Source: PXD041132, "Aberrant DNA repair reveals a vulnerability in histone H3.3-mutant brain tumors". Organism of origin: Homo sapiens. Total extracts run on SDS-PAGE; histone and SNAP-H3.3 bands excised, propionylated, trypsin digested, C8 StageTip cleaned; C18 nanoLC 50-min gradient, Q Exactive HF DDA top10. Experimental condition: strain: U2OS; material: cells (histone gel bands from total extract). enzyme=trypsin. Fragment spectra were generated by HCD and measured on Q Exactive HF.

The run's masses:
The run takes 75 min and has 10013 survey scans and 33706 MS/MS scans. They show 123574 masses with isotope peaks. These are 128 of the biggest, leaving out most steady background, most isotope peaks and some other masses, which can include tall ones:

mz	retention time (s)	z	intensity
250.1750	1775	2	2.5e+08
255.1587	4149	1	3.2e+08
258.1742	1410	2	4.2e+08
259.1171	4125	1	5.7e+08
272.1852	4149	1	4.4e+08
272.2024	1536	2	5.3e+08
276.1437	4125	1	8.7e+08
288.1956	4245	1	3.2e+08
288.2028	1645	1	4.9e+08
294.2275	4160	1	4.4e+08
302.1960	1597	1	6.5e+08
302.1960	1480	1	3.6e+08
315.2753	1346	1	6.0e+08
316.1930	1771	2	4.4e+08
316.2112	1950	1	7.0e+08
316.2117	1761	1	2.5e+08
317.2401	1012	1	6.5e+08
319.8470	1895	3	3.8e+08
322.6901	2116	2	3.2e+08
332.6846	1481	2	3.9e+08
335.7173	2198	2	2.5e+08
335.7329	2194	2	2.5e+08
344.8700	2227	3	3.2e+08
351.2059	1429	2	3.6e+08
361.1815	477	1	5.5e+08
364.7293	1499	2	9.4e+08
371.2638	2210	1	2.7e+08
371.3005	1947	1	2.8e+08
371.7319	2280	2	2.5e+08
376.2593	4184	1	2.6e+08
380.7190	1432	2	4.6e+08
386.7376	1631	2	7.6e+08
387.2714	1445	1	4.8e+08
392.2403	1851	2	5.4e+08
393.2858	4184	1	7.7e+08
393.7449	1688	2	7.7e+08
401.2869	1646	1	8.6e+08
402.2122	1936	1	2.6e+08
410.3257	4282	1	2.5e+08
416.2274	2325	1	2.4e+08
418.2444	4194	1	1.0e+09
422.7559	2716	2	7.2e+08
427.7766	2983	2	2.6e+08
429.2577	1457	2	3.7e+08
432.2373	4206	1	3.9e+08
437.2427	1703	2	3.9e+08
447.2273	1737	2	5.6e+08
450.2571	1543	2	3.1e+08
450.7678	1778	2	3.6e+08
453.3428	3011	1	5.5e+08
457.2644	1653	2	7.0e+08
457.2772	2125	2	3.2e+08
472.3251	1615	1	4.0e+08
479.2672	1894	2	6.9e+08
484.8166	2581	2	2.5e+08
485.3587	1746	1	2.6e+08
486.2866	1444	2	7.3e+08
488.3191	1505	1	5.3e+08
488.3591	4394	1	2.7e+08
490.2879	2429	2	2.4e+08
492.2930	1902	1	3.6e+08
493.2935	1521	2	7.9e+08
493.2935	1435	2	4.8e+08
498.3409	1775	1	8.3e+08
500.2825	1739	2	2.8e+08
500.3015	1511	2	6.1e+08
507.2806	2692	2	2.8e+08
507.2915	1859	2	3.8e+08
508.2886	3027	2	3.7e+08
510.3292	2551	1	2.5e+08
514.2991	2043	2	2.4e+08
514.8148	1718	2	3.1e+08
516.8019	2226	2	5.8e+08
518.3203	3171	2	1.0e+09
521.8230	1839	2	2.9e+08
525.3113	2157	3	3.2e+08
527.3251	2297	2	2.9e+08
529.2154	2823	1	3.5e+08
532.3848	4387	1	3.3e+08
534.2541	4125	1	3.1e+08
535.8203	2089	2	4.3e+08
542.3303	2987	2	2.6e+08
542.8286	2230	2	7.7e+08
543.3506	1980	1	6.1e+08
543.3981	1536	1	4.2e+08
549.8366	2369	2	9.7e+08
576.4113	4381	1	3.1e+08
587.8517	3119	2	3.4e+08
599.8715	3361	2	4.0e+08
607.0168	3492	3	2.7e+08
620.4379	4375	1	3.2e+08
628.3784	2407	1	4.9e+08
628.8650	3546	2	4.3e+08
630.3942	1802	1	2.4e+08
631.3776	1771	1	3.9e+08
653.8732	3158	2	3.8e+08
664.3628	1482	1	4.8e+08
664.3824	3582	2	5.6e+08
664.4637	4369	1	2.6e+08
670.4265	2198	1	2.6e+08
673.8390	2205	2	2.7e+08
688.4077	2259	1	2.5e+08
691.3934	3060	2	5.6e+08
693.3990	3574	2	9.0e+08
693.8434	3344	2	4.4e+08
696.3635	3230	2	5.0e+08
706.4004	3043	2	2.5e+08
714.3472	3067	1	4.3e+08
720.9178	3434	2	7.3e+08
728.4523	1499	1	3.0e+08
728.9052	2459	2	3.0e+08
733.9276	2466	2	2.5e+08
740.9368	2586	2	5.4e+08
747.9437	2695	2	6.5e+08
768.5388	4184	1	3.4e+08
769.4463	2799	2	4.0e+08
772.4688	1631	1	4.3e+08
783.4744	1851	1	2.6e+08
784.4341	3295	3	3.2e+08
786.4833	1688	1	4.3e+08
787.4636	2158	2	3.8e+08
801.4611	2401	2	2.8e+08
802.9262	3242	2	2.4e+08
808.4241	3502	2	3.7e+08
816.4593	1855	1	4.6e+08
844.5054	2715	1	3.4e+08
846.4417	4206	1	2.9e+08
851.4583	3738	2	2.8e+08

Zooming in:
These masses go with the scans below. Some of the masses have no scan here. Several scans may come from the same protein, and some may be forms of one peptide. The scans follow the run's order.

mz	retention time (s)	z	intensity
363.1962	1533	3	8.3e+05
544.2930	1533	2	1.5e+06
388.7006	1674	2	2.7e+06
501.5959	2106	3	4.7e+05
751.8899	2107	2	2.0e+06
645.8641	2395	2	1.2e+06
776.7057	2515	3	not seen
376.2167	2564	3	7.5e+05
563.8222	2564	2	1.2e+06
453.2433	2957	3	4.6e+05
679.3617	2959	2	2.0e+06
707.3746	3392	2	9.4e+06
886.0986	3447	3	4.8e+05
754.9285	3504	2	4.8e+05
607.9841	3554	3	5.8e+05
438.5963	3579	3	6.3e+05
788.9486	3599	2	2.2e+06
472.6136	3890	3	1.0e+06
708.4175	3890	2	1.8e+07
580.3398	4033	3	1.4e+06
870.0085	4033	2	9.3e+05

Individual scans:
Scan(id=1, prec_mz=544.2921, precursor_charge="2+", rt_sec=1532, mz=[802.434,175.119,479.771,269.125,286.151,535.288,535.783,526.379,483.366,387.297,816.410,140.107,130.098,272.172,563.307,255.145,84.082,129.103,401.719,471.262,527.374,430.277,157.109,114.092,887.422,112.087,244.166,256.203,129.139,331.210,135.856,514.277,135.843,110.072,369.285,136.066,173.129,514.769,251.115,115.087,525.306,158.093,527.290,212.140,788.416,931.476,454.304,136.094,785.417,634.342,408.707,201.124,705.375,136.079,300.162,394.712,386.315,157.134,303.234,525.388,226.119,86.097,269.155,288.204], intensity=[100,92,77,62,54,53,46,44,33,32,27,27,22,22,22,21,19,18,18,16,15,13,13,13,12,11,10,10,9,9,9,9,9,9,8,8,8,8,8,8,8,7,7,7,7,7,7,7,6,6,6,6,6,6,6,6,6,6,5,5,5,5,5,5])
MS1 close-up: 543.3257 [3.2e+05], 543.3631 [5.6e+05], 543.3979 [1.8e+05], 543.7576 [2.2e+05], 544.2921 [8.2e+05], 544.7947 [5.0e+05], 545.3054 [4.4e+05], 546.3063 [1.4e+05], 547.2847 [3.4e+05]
Proposed sequence: ERPAAPGHPR
How sure: high
Other candidates: n/a
Interpreted peaks: 175.119 y1+, 272.172 y2+, 563.307 y5+, 634.342 y6+, 705.375 y7+, 802.434 y8+, 401.719 y8++, 479.771 y9++, 286.151 b2+, 816.410 b8+, 408.707 b8++, 157.109 y1-H2O+, 158.093 y1-NH3+, 255.145 y2-NH3+, 471.262 y9-NH3++, 269.125 b2-NH3+, 788.416 a8+, 535.288 precursor-H2O++, 535.783 precursor-NH3++, 226.119 int APG, 110.072 imm(H), 112.087 imm(R-NH3)

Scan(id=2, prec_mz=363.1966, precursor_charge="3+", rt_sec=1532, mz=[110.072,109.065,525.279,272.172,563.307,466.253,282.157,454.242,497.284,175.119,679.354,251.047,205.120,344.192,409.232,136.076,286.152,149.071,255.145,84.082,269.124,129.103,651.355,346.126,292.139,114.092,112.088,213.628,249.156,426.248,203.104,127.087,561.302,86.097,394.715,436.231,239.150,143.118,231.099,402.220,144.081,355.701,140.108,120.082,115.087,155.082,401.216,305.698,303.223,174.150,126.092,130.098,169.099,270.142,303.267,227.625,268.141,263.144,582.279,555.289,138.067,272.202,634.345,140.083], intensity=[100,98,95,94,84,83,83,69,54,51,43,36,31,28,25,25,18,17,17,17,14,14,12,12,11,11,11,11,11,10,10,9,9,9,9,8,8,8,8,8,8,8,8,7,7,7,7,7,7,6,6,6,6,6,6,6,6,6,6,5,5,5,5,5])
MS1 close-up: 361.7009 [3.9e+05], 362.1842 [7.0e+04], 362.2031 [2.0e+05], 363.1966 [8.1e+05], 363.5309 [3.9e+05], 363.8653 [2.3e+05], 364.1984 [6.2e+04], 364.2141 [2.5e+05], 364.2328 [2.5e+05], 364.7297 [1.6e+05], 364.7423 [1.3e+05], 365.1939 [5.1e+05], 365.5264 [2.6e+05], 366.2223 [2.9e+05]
Same neutral mass as scan 1, in a different charge state and at about the same time. Shared peaks include scan 1's b2+, y1+, y2+, y5+ and y6+.
Proposed sequence: ERPAAPGHPR
How sure: high
Other candidates: n/a
Interpreted peaks: 175.119 y1+, 272.172 y2+, 409.232 y3+, 205.120 y3++, 466.253 y4+, 563.307 y5+, 282.157 y5++, 634.345 y6+, 286.152 b2+, 454.242 b4+, 227.625 b4++, 525.279 b5+, 263.144 b5++, 679.354 b7+, 255.145 y2-NH3+, 268.141 b2-H2O+, 269.124 b2-NH3+, 436.231 b4-H2O+, 426.248 a4+, 497.284 a5+, 651.355 a7+, 127.087 int PG-CO, 155.082 int PG, 169.099 int PA, 292.139 int PGH, 110.072 imm(H), 112.088 imm(R-NH3)

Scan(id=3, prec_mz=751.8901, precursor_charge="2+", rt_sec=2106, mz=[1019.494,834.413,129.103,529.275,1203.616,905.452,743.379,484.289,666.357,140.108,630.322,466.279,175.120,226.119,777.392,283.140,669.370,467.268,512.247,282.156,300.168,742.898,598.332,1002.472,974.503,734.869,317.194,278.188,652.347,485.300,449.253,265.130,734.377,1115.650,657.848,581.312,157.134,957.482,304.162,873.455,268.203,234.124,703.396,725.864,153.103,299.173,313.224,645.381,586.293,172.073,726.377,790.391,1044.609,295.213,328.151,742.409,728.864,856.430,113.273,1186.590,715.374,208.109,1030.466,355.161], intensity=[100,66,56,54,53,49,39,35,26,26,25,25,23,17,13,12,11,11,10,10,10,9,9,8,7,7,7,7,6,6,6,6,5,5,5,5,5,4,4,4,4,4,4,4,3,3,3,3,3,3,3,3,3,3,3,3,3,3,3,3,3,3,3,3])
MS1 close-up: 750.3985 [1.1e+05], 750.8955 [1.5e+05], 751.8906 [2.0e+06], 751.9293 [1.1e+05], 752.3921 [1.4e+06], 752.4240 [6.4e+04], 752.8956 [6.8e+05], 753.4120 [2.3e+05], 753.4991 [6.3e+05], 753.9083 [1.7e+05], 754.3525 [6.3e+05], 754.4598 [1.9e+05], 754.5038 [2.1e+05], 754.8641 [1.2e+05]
Proposed sequence: GNKK(prop)NAGFTPQER
How sure: fairly high
Other candidates: n/a
Interpreted peaks: 175.120 y1+, 304.162 y2+, 529.275 y4+, 630.322 y5+, 777.392 y6+, 834.413 y7+, 905.452 y8+, 1019.494 y9+, 1203.616 y10+, 666.357 y11++, 172.073 b2+, 300.168 b3+, 484.289 b4+, 598.332 b5+, 669.370 b6+, 873.455 b8+, 974.503 b9+, 512.247 y4-NH3+, 1002.472 y9-NH3+, 1186.590 y10-NH3+, 657.848 y11-NH3++, 282.156 b3-H2O+, 283.140 b3-NH3+, 466.279 b4-H2O+, 581.312 b5-NH3+, 652.347 b6-NH3+, 856.430 b8-NH3+, 957.482 b9-NH3+, 743.379 precursor-NH3++, 226.119 int PQ, 299.173 int K(prop)N, 313.224 int KK(prop), 355.161 int PQE

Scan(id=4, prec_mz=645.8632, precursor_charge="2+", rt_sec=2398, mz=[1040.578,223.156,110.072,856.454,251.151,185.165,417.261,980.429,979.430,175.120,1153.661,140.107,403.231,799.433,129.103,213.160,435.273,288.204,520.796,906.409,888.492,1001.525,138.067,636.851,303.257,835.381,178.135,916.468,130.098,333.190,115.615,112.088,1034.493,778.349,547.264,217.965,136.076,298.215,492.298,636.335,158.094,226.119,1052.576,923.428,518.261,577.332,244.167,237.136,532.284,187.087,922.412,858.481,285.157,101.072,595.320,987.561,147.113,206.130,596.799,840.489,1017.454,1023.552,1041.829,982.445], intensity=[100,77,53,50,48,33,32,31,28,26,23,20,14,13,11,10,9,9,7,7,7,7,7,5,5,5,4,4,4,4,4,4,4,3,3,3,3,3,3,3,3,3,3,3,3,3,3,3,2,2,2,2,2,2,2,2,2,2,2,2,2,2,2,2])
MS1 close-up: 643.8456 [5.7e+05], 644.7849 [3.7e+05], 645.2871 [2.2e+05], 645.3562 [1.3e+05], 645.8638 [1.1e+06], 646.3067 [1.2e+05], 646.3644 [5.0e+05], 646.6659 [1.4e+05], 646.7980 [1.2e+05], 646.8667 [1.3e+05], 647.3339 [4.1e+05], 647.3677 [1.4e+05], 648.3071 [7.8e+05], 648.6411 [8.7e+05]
Proposed sequence: HIK(prop)GPK(prop)DVER
How sure: fairly high
Other candidates: n/a
Interpreted peaks: 175.120 y1+, 403.231 y3+, 518.261 y4+, 799.433 y6+, 856.454 y7+, 1040.578 y8+, 520.796 y8++, 1153.661 y9+, 577.332 y9++, 251.151 b2+, 435.273 b3+, 492.298 b4+, 888.492 b7+, 987.561 b8+, 158.094 y1-NH3+, 1023.552 y8-NH3+, 417.261 b3-H2O+, 223.156 a2+, 298.215 int IK(prop), 110.072 imm(H), 112.088 imm(R-NH3)

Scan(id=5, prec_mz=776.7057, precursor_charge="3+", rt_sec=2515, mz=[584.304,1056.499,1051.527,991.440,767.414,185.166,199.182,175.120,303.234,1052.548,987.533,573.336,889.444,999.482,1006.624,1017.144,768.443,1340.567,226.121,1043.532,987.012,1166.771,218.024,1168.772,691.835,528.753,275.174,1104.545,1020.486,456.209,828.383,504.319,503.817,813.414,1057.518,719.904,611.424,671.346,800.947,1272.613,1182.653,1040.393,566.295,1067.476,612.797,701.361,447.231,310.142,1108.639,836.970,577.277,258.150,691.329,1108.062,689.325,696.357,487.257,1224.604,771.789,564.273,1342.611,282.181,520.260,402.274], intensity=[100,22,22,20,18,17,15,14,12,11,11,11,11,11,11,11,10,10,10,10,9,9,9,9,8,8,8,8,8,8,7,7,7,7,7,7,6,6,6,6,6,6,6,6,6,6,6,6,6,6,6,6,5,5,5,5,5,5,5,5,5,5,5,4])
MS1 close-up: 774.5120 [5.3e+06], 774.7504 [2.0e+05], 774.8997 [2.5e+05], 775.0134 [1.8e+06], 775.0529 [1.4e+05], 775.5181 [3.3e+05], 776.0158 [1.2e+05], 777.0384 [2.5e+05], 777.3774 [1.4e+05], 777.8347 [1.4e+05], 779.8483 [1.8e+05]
Proposed sequence: KNDK(prop)EAAGEGPALYEDPPDQK
How sure: medium
Other candidates: K(prop)NDKEAAGEGPALYEDPPDQK (very low)
Too few site-determining ions to place the modification firmly.
Interpreted peaks (top candidate): 275.174 y2+, 487.257 y4+, 584.304 y5+, 828.383 y7+, 991.440 y8+, 1272.613 y11+, 671.346 b5+, 813.414 b7+, 999.482 b9+, 1056.499 b10+, 528.753 b10++, 577.277 b11++, 1224.604 b12+, 612.797 b12++, 566.295 y5-H2O+, 226.121 b2-NH3+, 282.181 int PAL, 310.142 int DPP

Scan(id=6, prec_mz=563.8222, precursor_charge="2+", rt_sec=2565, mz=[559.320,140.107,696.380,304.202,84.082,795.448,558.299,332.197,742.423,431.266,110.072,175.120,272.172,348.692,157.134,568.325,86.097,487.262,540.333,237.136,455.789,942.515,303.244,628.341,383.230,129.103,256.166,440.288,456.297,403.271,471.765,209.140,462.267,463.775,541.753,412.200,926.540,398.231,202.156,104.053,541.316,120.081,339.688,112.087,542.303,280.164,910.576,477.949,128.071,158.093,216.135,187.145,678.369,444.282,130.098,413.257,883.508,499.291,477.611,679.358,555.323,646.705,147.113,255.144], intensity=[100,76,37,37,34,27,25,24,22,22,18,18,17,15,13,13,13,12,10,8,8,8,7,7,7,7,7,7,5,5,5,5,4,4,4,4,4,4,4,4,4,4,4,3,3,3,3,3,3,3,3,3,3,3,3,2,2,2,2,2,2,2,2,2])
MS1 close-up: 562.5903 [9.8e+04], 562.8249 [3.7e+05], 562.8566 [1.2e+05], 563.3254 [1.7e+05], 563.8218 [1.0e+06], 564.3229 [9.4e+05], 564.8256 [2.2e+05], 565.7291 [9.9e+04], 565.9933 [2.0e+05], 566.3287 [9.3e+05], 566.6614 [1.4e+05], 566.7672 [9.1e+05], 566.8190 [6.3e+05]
Proposed sequence: K(prop)FVHPSLSR
How sure: fairly high
Other candidates: n/a
Interpreted peaks: 175.120 y1+, 462.267 y4+, 559.320 y5+, 280.164 y5++, 696.380 y6+, 348.692 y6++, 795.448 y7+, 398.231 y7++, 942.515 y8+, 471.765 y8++, 332.197 b2+, 431.266 b3+, 568.325 b4+, 158.093 y1-NH3+, 678.369 y6-H2O+, 679.358 y6-NH3+, 339.688 y6-H2O++, 413.257 b3-H2O+, 157.134 a1+, 304.202 a2+, 403.271 a3+, 540.333 a4+, 209.140 int VH-CO, 237.136 int VH, 86.097 imm(L/I), 110.072 imm(H), 112.087 imm(R-NH3), 120.081 imm(F)

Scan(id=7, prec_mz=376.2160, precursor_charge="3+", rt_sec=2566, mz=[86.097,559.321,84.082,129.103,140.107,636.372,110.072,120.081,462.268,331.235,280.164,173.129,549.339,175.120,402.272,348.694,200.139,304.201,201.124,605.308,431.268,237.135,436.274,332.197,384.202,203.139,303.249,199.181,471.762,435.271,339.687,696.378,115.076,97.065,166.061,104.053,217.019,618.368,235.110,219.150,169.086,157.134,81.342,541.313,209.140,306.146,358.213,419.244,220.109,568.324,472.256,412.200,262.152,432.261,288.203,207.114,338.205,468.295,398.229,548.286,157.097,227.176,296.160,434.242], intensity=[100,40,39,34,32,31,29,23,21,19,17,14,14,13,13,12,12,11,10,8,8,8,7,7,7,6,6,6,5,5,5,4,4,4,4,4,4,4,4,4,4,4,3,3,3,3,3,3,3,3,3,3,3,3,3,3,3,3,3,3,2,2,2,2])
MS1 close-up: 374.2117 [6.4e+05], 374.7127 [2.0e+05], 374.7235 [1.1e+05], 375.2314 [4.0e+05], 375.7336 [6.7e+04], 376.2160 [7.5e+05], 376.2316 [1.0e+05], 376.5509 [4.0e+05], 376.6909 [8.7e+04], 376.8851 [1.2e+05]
The same neutral mass as scan 6, in a different charge state and at about the same time. Recurring here: scan 6's y1+, y4+, y5+, y5++, y6+, y6++, y7++ and y8++.
Proposed sequence: K(prop)FVHPSLSR
How sure: fairly high
Other candidates: n/a
Interpreted peaks: 175.120 y1+, 262.152 y2+, 462.268 y4+, 559.321 y5+, 280.164 y5++, 696.378 y6+, 348.694 y6++, 398.229 y7++, 471.762 y8++, 332.197 b2+, 431.268 b3+, 568.324 b4+, 358.213 y3-NH3+, 541.313 y5-H2O+, 339.687 y6-H2O++, 157.134 a1+, 304.201 a2+, 173.129 int SL-CO, 201.124 int SL, 209.140 int VH-CO, 237.135 int VH, 384.202 int FVH, 86.097 imm(L/I), 110.072 imm(H), 120.081 imm(F)

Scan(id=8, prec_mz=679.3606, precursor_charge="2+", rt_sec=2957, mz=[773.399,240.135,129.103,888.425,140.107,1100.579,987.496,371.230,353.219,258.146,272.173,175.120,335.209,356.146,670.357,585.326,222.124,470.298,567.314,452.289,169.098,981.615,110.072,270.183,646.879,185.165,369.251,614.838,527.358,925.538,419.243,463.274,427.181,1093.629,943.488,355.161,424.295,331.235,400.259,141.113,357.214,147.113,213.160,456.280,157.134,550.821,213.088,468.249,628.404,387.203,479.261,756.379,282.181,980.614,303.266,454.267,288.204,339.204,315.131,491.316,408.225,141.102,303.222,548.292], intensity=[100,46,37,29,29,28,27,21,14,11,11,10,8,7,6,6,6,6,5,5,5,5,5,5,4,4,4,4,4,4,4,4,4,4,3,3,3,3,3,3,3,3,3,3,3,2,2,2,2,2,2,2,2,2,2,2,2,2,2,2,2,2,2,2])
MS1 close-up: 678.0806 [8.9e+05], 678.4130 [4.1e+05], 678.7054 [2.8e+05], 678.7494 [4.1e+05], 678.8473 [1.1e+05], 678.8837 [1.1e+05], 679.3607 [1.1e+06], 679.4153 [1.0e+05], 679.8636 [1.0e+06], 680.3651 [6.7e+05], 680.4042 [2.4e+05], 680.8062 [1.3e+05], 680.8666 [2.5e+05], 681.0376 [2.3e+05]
Proposed sequence: EKLVDPQEMLR
How sure: high
Other candidates: n/a
Interpreted peaks: 175.120 y1+, 288.204 y2+, 419.243 y3+, 548.292 y4+, 773.399 y6+, 387.203 y6++, 888.425 y7+, 987.496 y8+, 1100.579 y9+, 614.838 y10++, 258.146 b2+, 371.230 b3+, 470.298 b4+, 585.326 b5+, 756.379 y6-NH3+, 240.135 b2-H2O+, 353.219 b3-H2O+, 452.289 b4-H2O+, 567.314 b5-H2O+, 670.357 precursor-H2O++, 185.165 int LV-CO, 213.088 int DP, 213.160 int LV, 355.161 int PQE, 456.280 int KLVD

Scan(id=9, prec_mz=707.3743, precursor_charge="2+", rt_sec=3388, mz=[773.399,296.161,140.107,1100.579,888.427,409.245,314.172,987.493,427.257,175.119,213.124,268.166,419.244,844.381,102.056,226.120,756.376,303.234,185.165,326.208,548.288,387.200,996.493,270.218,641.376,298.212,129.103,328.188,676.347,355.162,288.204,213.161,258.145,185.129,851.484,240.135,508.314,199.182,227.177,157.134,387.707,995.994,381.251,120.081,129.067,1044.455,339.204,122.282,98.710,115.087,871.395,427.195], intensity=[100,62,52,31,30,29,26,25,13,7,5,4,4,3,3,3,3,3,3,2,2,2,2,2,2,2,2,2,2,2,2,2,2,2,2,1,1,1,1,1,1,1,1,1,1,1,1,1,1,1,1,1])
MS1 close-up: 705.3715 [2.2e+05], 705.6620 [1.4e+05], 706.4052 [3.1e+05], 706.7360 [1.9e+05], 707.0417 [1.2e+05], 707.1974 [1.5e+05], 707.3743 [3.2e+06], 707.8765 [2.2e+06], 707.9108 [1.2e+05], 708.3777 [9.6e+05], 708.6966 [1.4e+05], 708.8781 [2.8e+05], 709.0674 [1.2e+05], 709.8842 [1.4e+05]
Compared with scan 8, the neutral mass is about 56.03 Da heavier. The peaks in common include that scan's y2+, y3+, y4+, y6+, y6++, y7+, y8+ and y9+. Moved by the same mass: scan 8's b2+ to 314.172, b3+ to 427.257.
Proposed sequence: EK(prop)LVDPQEMLR
How sure: fairly high
Other candidates: n/a
Interpreted peaks: 175.119 y1+, 288.204 y2+, 419.244 y3+, 548.288 y4+, 676.347 y5+, 773.399 y6+, 387.200 y6++, 888.427 y7+, 987.493 y8+, 1100.579 y9+, 314.172 b2+, 427.257 b3+, 756.376 y6-NH3+, 871.395 y7-NH3+, 296.161 b2-H2O+, 409.245 b3-H2O+, 508.314 b4-H2O+, 102.056 a1+, 185.165 int LV-CO, 213.161 int LV, 226.120 int PQ, 270.218 int K(prop)L-CO, 298.212 int K(prop)L, 328.188 int LVD, 355.162 int PQE

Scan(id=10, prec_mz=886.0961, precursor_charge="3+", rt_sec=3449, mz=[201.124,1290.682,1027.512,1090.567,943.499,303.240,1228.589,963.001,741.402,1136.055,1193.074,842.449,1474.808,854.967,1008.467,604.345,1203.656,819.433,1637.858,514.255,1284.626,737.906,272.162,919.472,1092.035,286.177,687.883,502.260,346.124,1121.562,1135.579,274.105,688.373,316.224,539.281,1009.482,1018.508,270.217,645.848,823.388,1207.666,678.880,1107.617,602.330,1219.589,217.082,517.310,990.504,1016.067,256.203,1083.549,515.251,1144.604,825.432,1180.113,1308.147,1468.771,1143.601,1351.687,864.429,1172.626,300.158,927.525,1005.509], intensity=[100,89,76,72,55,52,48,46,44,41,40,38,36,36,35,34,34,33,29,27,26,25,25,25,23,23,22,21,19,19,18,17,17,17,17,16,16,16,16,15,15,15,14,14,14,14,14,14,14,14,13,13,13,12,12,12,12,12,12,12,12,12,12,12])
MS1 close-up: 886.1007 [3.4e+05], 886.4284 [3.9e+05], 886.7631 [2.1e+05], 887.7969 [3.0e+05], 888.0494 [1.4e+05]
Proposed sequence: SIADSEESEAYK(prop)SLFTTHSSAK(prop)R
How sure: fairly high
Other candidates: n/a
Interpreted peaks: 517.310 y4+, 604.345 y5+, 741.402 y6+, 842.449 y7+, 943.499 y8+, 1090.567 y9+, 1203.656 y10+, 602.330 y10++, 1290.682 y11+, 645.848 y11++, 1474.808 y12+, 737.906 y12++, 1637.858 y13+, 819.433 y13++, 854.967 y14++, 919.472 y15++, 963.001 y16++, 1027.512 y17++, 1092.035 y18++, 1193.074 y20++, 1228.589 y21++, 201.124 b2+, 272.162 b3+, 825.432 y7-NH3+, 1018.508 y17-H2O++, 1219.589 y21-H2O++, 217.082 int SE, 274.105 int ADS, 300.158 int IAD, 346.124 int SEE

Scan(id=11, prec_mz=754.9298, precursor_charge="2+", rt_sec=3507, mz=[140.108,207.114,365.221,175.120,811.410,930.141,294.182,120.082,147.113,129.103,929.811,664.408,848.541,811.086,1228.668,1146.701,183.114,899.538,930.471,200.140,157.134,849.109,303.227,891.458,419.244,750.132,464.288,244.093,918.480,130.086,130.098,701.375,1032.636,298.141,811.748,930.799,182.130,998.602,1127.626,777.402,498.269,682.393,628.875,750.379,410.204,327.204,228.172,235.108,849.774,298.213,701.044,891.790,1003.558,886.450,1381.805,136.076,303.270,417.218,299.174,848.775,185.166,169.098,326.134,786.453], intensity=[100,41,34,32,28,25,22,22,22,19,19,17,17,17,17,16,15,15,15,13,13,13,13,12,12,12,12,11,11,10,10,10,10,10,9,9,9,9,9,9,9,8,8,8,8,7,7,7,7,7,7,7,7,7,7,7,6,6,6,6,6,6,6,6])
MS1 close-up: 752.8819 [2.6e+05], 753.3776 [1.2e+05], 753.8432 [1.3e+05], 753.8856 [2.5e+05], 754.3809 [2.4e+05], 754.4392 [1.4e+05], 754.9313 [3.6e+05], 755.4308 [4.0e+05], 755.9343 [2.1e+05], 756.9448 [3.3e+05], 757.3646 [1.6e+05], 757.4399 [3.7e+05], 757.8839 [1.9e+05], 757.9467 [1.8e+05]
Proposed sequence: SFQNK(prop)K(prop)SLVAFK
How sure: fairly high
Other candidates: n/a
Interpreted peaks: 147.113 y1+, 294.182 y2+, 365.221 y3+, 464.288 y4+, 664.408 y6+, 848.541 y7+, 1032.636 y8+, 1146.701 y9+, 235.108 b2+, 129.103 y1-H2O+, 130.086 y1-NH3+, 628.875 y10-H2O++, 1127.626 b9-NH3+, 207.114 a2+, 120.082 imm(F)

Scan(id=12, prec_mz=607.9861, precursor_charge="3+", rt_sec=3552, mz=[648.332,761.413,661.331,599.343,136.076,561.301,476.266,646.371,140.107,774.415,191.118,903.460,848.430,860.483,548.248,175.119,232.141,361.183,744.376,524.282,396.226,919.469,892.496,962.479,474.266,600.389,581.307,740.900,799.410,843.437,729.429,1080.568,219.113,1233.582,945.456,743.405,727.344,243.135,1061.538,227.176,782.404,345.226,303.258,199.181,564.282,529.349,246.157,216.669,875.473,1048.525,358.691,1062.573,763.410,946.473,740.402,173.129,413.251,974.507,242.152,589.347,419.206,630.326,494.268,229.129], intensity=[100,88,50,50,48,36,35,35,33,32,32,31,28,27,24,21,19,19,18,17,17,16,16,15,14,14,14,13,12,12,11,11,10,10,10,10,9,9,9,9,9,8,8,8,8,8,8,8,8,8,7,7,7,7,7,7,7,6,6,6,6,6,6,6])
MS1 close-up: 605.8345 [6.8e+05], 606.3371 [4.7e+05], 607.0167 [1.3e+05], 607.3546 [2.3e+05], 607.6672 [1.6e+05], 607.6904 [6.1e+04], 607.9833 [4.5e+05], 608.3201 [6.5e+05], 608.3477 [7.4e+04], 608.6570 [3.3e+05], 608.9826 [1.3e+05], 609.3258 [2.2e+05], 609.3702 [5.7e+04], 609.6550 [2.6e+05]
Proposed sequence: AFPNK(prop)QGYVLSSIEGR
How sure: medium
Other candidates: n/a
Interpreted peaks: 175.119 y1+, 232.141 y2+, 361.183 y3+, 474.266 y4+, 561.301 y5+, 648.332 y6+, 761.413 y7+, 860.483 y8+, 1080.568 y10+, 219.113 b2+, 799.410 b7+, 962.479 b8+, 1061.538 b9+, 630.326 y6-H2O+, 743.405 y7-H2O+, 945.456 b8-NH3+, 191.118 a2+, 243.135 int IE, 396.226 int PNK(prop), 524.282 int PNK(prop)Q, 581.307 int PNK(prop)QG, 136.076 imm(Y)

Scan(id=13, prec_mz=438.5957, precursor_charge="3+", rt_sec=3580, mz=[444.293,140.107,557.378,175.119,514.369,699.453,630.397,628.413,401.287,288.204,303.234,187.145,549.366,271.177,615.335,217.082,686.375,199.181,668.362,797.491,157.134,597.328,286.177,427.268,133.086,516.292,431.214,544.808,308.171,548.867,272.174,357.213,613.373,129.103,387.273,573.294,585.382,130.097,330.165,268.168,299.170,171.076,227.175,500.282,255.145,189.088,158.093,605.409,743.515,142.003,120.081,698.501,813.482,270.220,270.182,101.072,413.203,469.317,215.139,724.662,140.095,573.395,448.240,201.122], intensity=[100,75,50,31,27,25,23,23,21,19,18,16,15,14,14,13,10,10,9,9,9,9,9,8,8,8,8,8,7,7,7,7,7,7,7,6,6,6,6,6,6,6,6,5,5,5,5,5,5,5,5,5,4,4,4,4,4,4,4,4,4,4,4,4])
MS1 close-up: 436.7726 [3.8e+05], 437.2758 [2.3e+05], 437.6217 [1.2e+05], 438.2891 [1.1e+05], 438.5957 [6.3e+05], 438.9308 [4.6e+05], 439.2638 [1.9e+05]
Proposed sequence: TDITK(prop)AALGVLR
How sure: fairly high
Other candidates: n/a
Interpreted peaks: 175.119 y1+, 288.204 y2+, 387.273 y3+, 444.293 y4+, 557.378 y5+, 628.413 y6+, 699.453 y7+, 217.082 b2+, 330.165 b3+, 431.214 b4+, 615.335 b5+, 308.171 b5++, 686.375 b6+, 158.093 y1-NH3+, 271.177 y2-NH3+, 427.268 y4-NH3+, 413.203 b4-H2O+, 597.328 b5-H2O+, 668.362 b6-H2O+, 189.088 a2+, 187.145 int IT-CO, 215.139 int IT, 268.168 int TK(prop)-H2O, 270.182 int LGV, 286.177 int TK(prop), 357.213 int TK(prop)A

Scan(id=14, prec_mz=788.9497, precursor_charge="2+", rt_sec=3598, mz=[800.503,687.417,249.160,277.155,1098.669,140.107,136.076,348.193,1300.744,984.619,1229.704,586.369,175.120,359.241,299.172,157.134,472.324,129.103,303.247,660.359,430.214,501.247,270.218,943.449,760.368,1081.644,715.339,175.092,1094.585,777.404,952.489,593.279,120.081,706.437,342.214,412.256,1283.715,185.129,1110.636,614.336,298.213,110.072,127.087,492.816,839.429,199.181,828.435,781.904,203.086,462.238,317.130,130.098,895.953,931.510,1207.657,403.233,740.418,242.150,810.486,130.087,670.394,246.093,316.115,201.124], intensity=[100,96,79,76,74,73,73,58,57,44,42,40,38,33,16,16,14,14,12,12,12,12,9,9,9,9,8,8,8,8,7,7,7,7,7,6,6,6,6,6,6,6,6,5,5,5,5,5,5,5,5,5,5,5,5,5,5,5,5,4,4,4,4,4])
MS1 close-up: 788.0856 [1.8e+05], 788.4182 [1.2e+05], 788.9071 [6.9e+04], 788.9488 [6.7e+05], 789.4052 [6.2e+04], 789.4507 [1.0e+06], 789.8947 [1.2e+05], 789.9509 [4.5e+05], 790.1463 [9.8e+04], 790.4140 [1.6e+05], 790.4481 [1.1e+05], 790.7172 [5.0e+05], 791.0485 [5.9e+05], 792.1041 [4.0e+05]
Proposed sequence: YLAMNK(prop)LTNIK(prop)R
How sure: fairly high
Other candidates: n/a
Interpreted peaks: 175.120 y1+, 359.241 y2+, 472.324 y3+, 586.369 y4+, 687.417 y5+, 800.503 y6+, 984.619 y7+, 492.816 y7++, 1098.669 y8+, 1229.704 y9+, 1300.744 y10+, 277.155 b2+, 348.193 b3+, 593.279 b5+, 777.404 b6+, 342.214 y2-NH3+, 670.394 y5-NH3+, 1081.644 y8-NH3+, 1283.715 y10-NH3+, 760.368 b6-NH3+, 249.160 a2+, 157.134 int LA-CO, 175.092 int AM-CO, 185.129 int LA, 203.086 int AM, 246.093 int MN, 270.218 int K(prop)L-CO, 298.213 int K(prop)L, 299.172 int NK(prop), 317.130 int AMN, 412.256 int NK(prop)L, 430.214 int MNK(prop), 501.247 int AMNK(prop), 136.076 imm(Y)

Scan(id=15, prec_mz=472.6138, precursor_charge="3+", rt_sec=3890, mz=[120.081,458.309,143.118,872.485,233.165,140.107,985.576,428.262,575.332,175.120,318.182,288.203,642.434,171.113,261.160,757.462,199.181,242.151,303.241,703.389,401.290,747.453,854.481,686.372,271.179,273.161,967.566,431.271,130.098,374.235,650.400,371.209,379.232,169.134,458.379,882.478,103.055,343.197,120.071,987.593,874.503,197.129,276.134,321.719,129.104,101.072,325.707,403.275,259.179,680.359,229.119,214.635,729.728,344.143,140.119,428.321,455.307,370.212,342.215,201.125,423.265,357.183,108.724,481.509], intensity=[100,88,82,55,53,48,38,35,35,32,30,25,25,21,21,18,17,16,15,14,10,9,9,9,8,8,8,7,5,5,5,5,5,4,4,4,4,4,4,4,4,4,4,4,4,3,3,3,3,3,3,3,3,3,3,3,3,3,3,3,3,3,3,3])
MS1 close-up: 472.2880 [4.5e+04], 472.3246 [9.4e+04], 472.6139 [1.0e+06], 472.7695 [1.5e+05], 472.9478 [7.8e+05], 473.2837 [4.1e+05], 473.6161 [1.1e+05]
Proposed sequence: GLFIIDDK(prop)GILR
How sure: fairly high
Other candidates: n/a
Interpreted peaks: 175.120 y1+, 288.203 y2+, 401.290 y3+, 458.309 y4+, 642.434 y5+, 321.719 y5++, 757.462 y6+, 379.232 y6++, 872.485 y7+, 985.576 y8+, 171.113 b2+, 318.182 b3+, 431.271 b4+, 271.179 y2-NH3+, 854.481 y7-H2O+, 967.566 y8-H2O+, 143.118 a2+, 403.275 a4+, 201.125 int ID-CO, 229.119 int ID, 233.165 int LF-CO, 242.151 int K(prop)G, 261.160 int LF, 344.143 int IDD, 120.081 imm(F)

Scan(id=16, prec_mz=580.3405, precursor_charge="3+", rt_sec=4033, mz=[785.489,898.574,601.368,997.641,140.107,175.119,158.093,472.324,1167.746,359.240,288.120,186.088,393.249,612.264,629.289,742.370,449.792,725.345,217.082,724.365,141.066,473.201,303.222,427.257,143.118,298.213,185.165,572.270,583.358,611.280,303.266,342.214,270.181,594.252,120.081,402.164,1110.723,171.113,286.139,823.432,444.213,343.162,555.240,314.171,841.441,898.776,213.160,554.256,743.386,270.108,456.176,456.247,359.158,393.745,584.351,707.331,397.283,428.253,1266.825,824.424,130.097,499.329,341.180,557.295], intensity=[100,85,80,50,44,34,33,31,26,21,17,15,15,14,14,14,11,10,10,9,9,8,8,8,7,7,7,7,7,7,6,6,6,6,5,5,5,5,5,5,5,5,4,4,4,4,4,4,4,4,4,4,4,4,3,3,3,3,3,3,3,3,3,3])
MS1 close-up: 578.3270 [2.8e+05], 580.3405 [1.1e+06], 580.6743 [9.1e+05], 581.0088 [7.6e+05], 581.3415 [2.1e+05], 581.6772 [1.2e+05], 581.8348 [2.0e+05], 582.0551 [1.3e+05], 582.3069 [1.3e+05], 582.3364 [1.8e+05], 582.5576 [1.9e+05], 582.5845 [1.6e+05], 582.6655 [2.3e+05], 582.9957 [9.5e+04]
Proposed sequence: NATDAVGIVLK(prop)ELK(prop)R
How sure: fairly high
Other candidates: n/a
Interpreted peaks: 175.119 y1+, 359.240 y2+, 472.324 y3+, 601.368 y4+, 785.489 y5+, 393.249 y5++, 898.574 y6+, 449.792 y6++, 997.641 y7+, 499.329 y7++, 1110.723 y8+, 1167.746 y9+, 1266.825 y10+, 186.088 b2+, 402.164 b4+, 473.201 b5+, 572.270 b6+, 629.289 b7+, 742.370 b8+, 841.441 b9+, 342.214 y2-NH3+, 583.358 y4-H2O+, 270.108 b3-NH3+, 456.176 b5-NH3+, 554.256 b6-H2O+, 555.240 b6-NH3+, 611.280 b7-H2O+, 612.264 b7-NH3+, 724.365 b8-H2O+, 725.345 b8-NH3+, 823.432 b9-H2O+, 824.424 b9-NH3+, 158.093 a2+, 143.118 int AV-CO, 171.113 int AV, 185.165 int IV-CO, 213.160 int IV, 217.082 int TD, 270.181 int VGI, 286.139 int DAV, 288.120 int ATD, 298.213 int LK(prop), 314.171 int K(prop)E, 343.162 int DAVG, 359.158 int ATDA, 397.283 int VLK(prop), 427.257 int LK(prop)E

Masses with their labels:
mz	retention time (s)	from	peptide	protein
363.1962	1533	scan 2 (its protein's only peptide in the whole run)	ERPAAPGHPR	UBTD1 (rests on one peptide)
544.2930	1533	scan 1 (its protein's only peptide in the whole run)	ERPAAPGHPR	UBTD1 (rests on one peptide)
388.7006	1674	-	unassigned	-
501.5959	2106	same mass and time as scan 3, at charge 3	GNKK(prop)NAGFTPQER	APEX1
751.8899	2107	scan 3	GNKK(prop)NAGFTPQER	APEX1
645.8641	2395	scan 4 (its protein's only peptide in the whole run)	HIK(prop)GPK(prop)DVER	TACO1 (rests on one peptide)
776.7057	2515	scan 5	KNDK(prop)EAAGEGPALYEDPPDQK (site uncertain)	APEX1
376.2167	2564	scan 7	K(prop)FVHPSLSR	REEP4
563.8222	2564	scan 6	K(prop)FVHPSLSR	REEP4
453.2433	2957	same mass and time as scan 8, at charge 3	EKLVDPQEMLR	FDXR
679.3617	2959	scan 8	EKLVDPQEMLR	FDXR
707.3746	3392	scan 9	EK(prop)LVDPQEMLR	FDXR
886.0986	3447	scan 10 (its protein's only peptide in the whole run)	SIADSEESEAYK(prop)SLFTTHSSAK(prop)R	RTF2 (rests on one peptide)
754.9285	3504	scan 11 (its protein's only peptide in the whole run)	SFQNK(prop)K(prop)SLVAFK	RPA2 (rests on one peptide)
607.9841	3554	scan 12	AFPNK(prop)QGYVLSSIEGR (uncertain)	BUB3, if the peptide is right
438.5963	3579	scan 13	TDITK(prop)AALGVLR	FDXR
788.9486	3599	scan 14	YLAMNK(prop)LTNIK(prop)R	HARS1
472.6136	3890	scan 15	GLFIIDDK(prop)GILR	PRDX1 (or a close relative)
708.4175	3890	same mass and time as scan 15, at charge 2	GLFIIDDK(prop)GILR	PRDX1 (or a close relative)
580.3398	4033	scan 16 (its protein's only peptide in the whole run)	NATDAVGIVLK(prop)ELK(prop)R	DAP3 (rests on one peptide)
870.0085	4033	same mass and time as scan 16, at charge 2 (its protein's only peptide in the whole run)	NATDAVGIVLK(prop)ELK(prop)R	DAP3 (rests on one peptide)

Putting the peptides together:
- Scans 3 and 5: 2 peptides of DNA repair nuclease/redox regulator APEX1 (APEX1, P27695). These scans cover residues 32-52 and 225-237 of its 318 residues.
- Scans 8, 9 and 13: 2 peptides of NADPH:adrenodoxin oxidoreductase, mitochondrial (FDXR, P22570). These scans cover residues 205-216 and 477-487 of its 491 residues.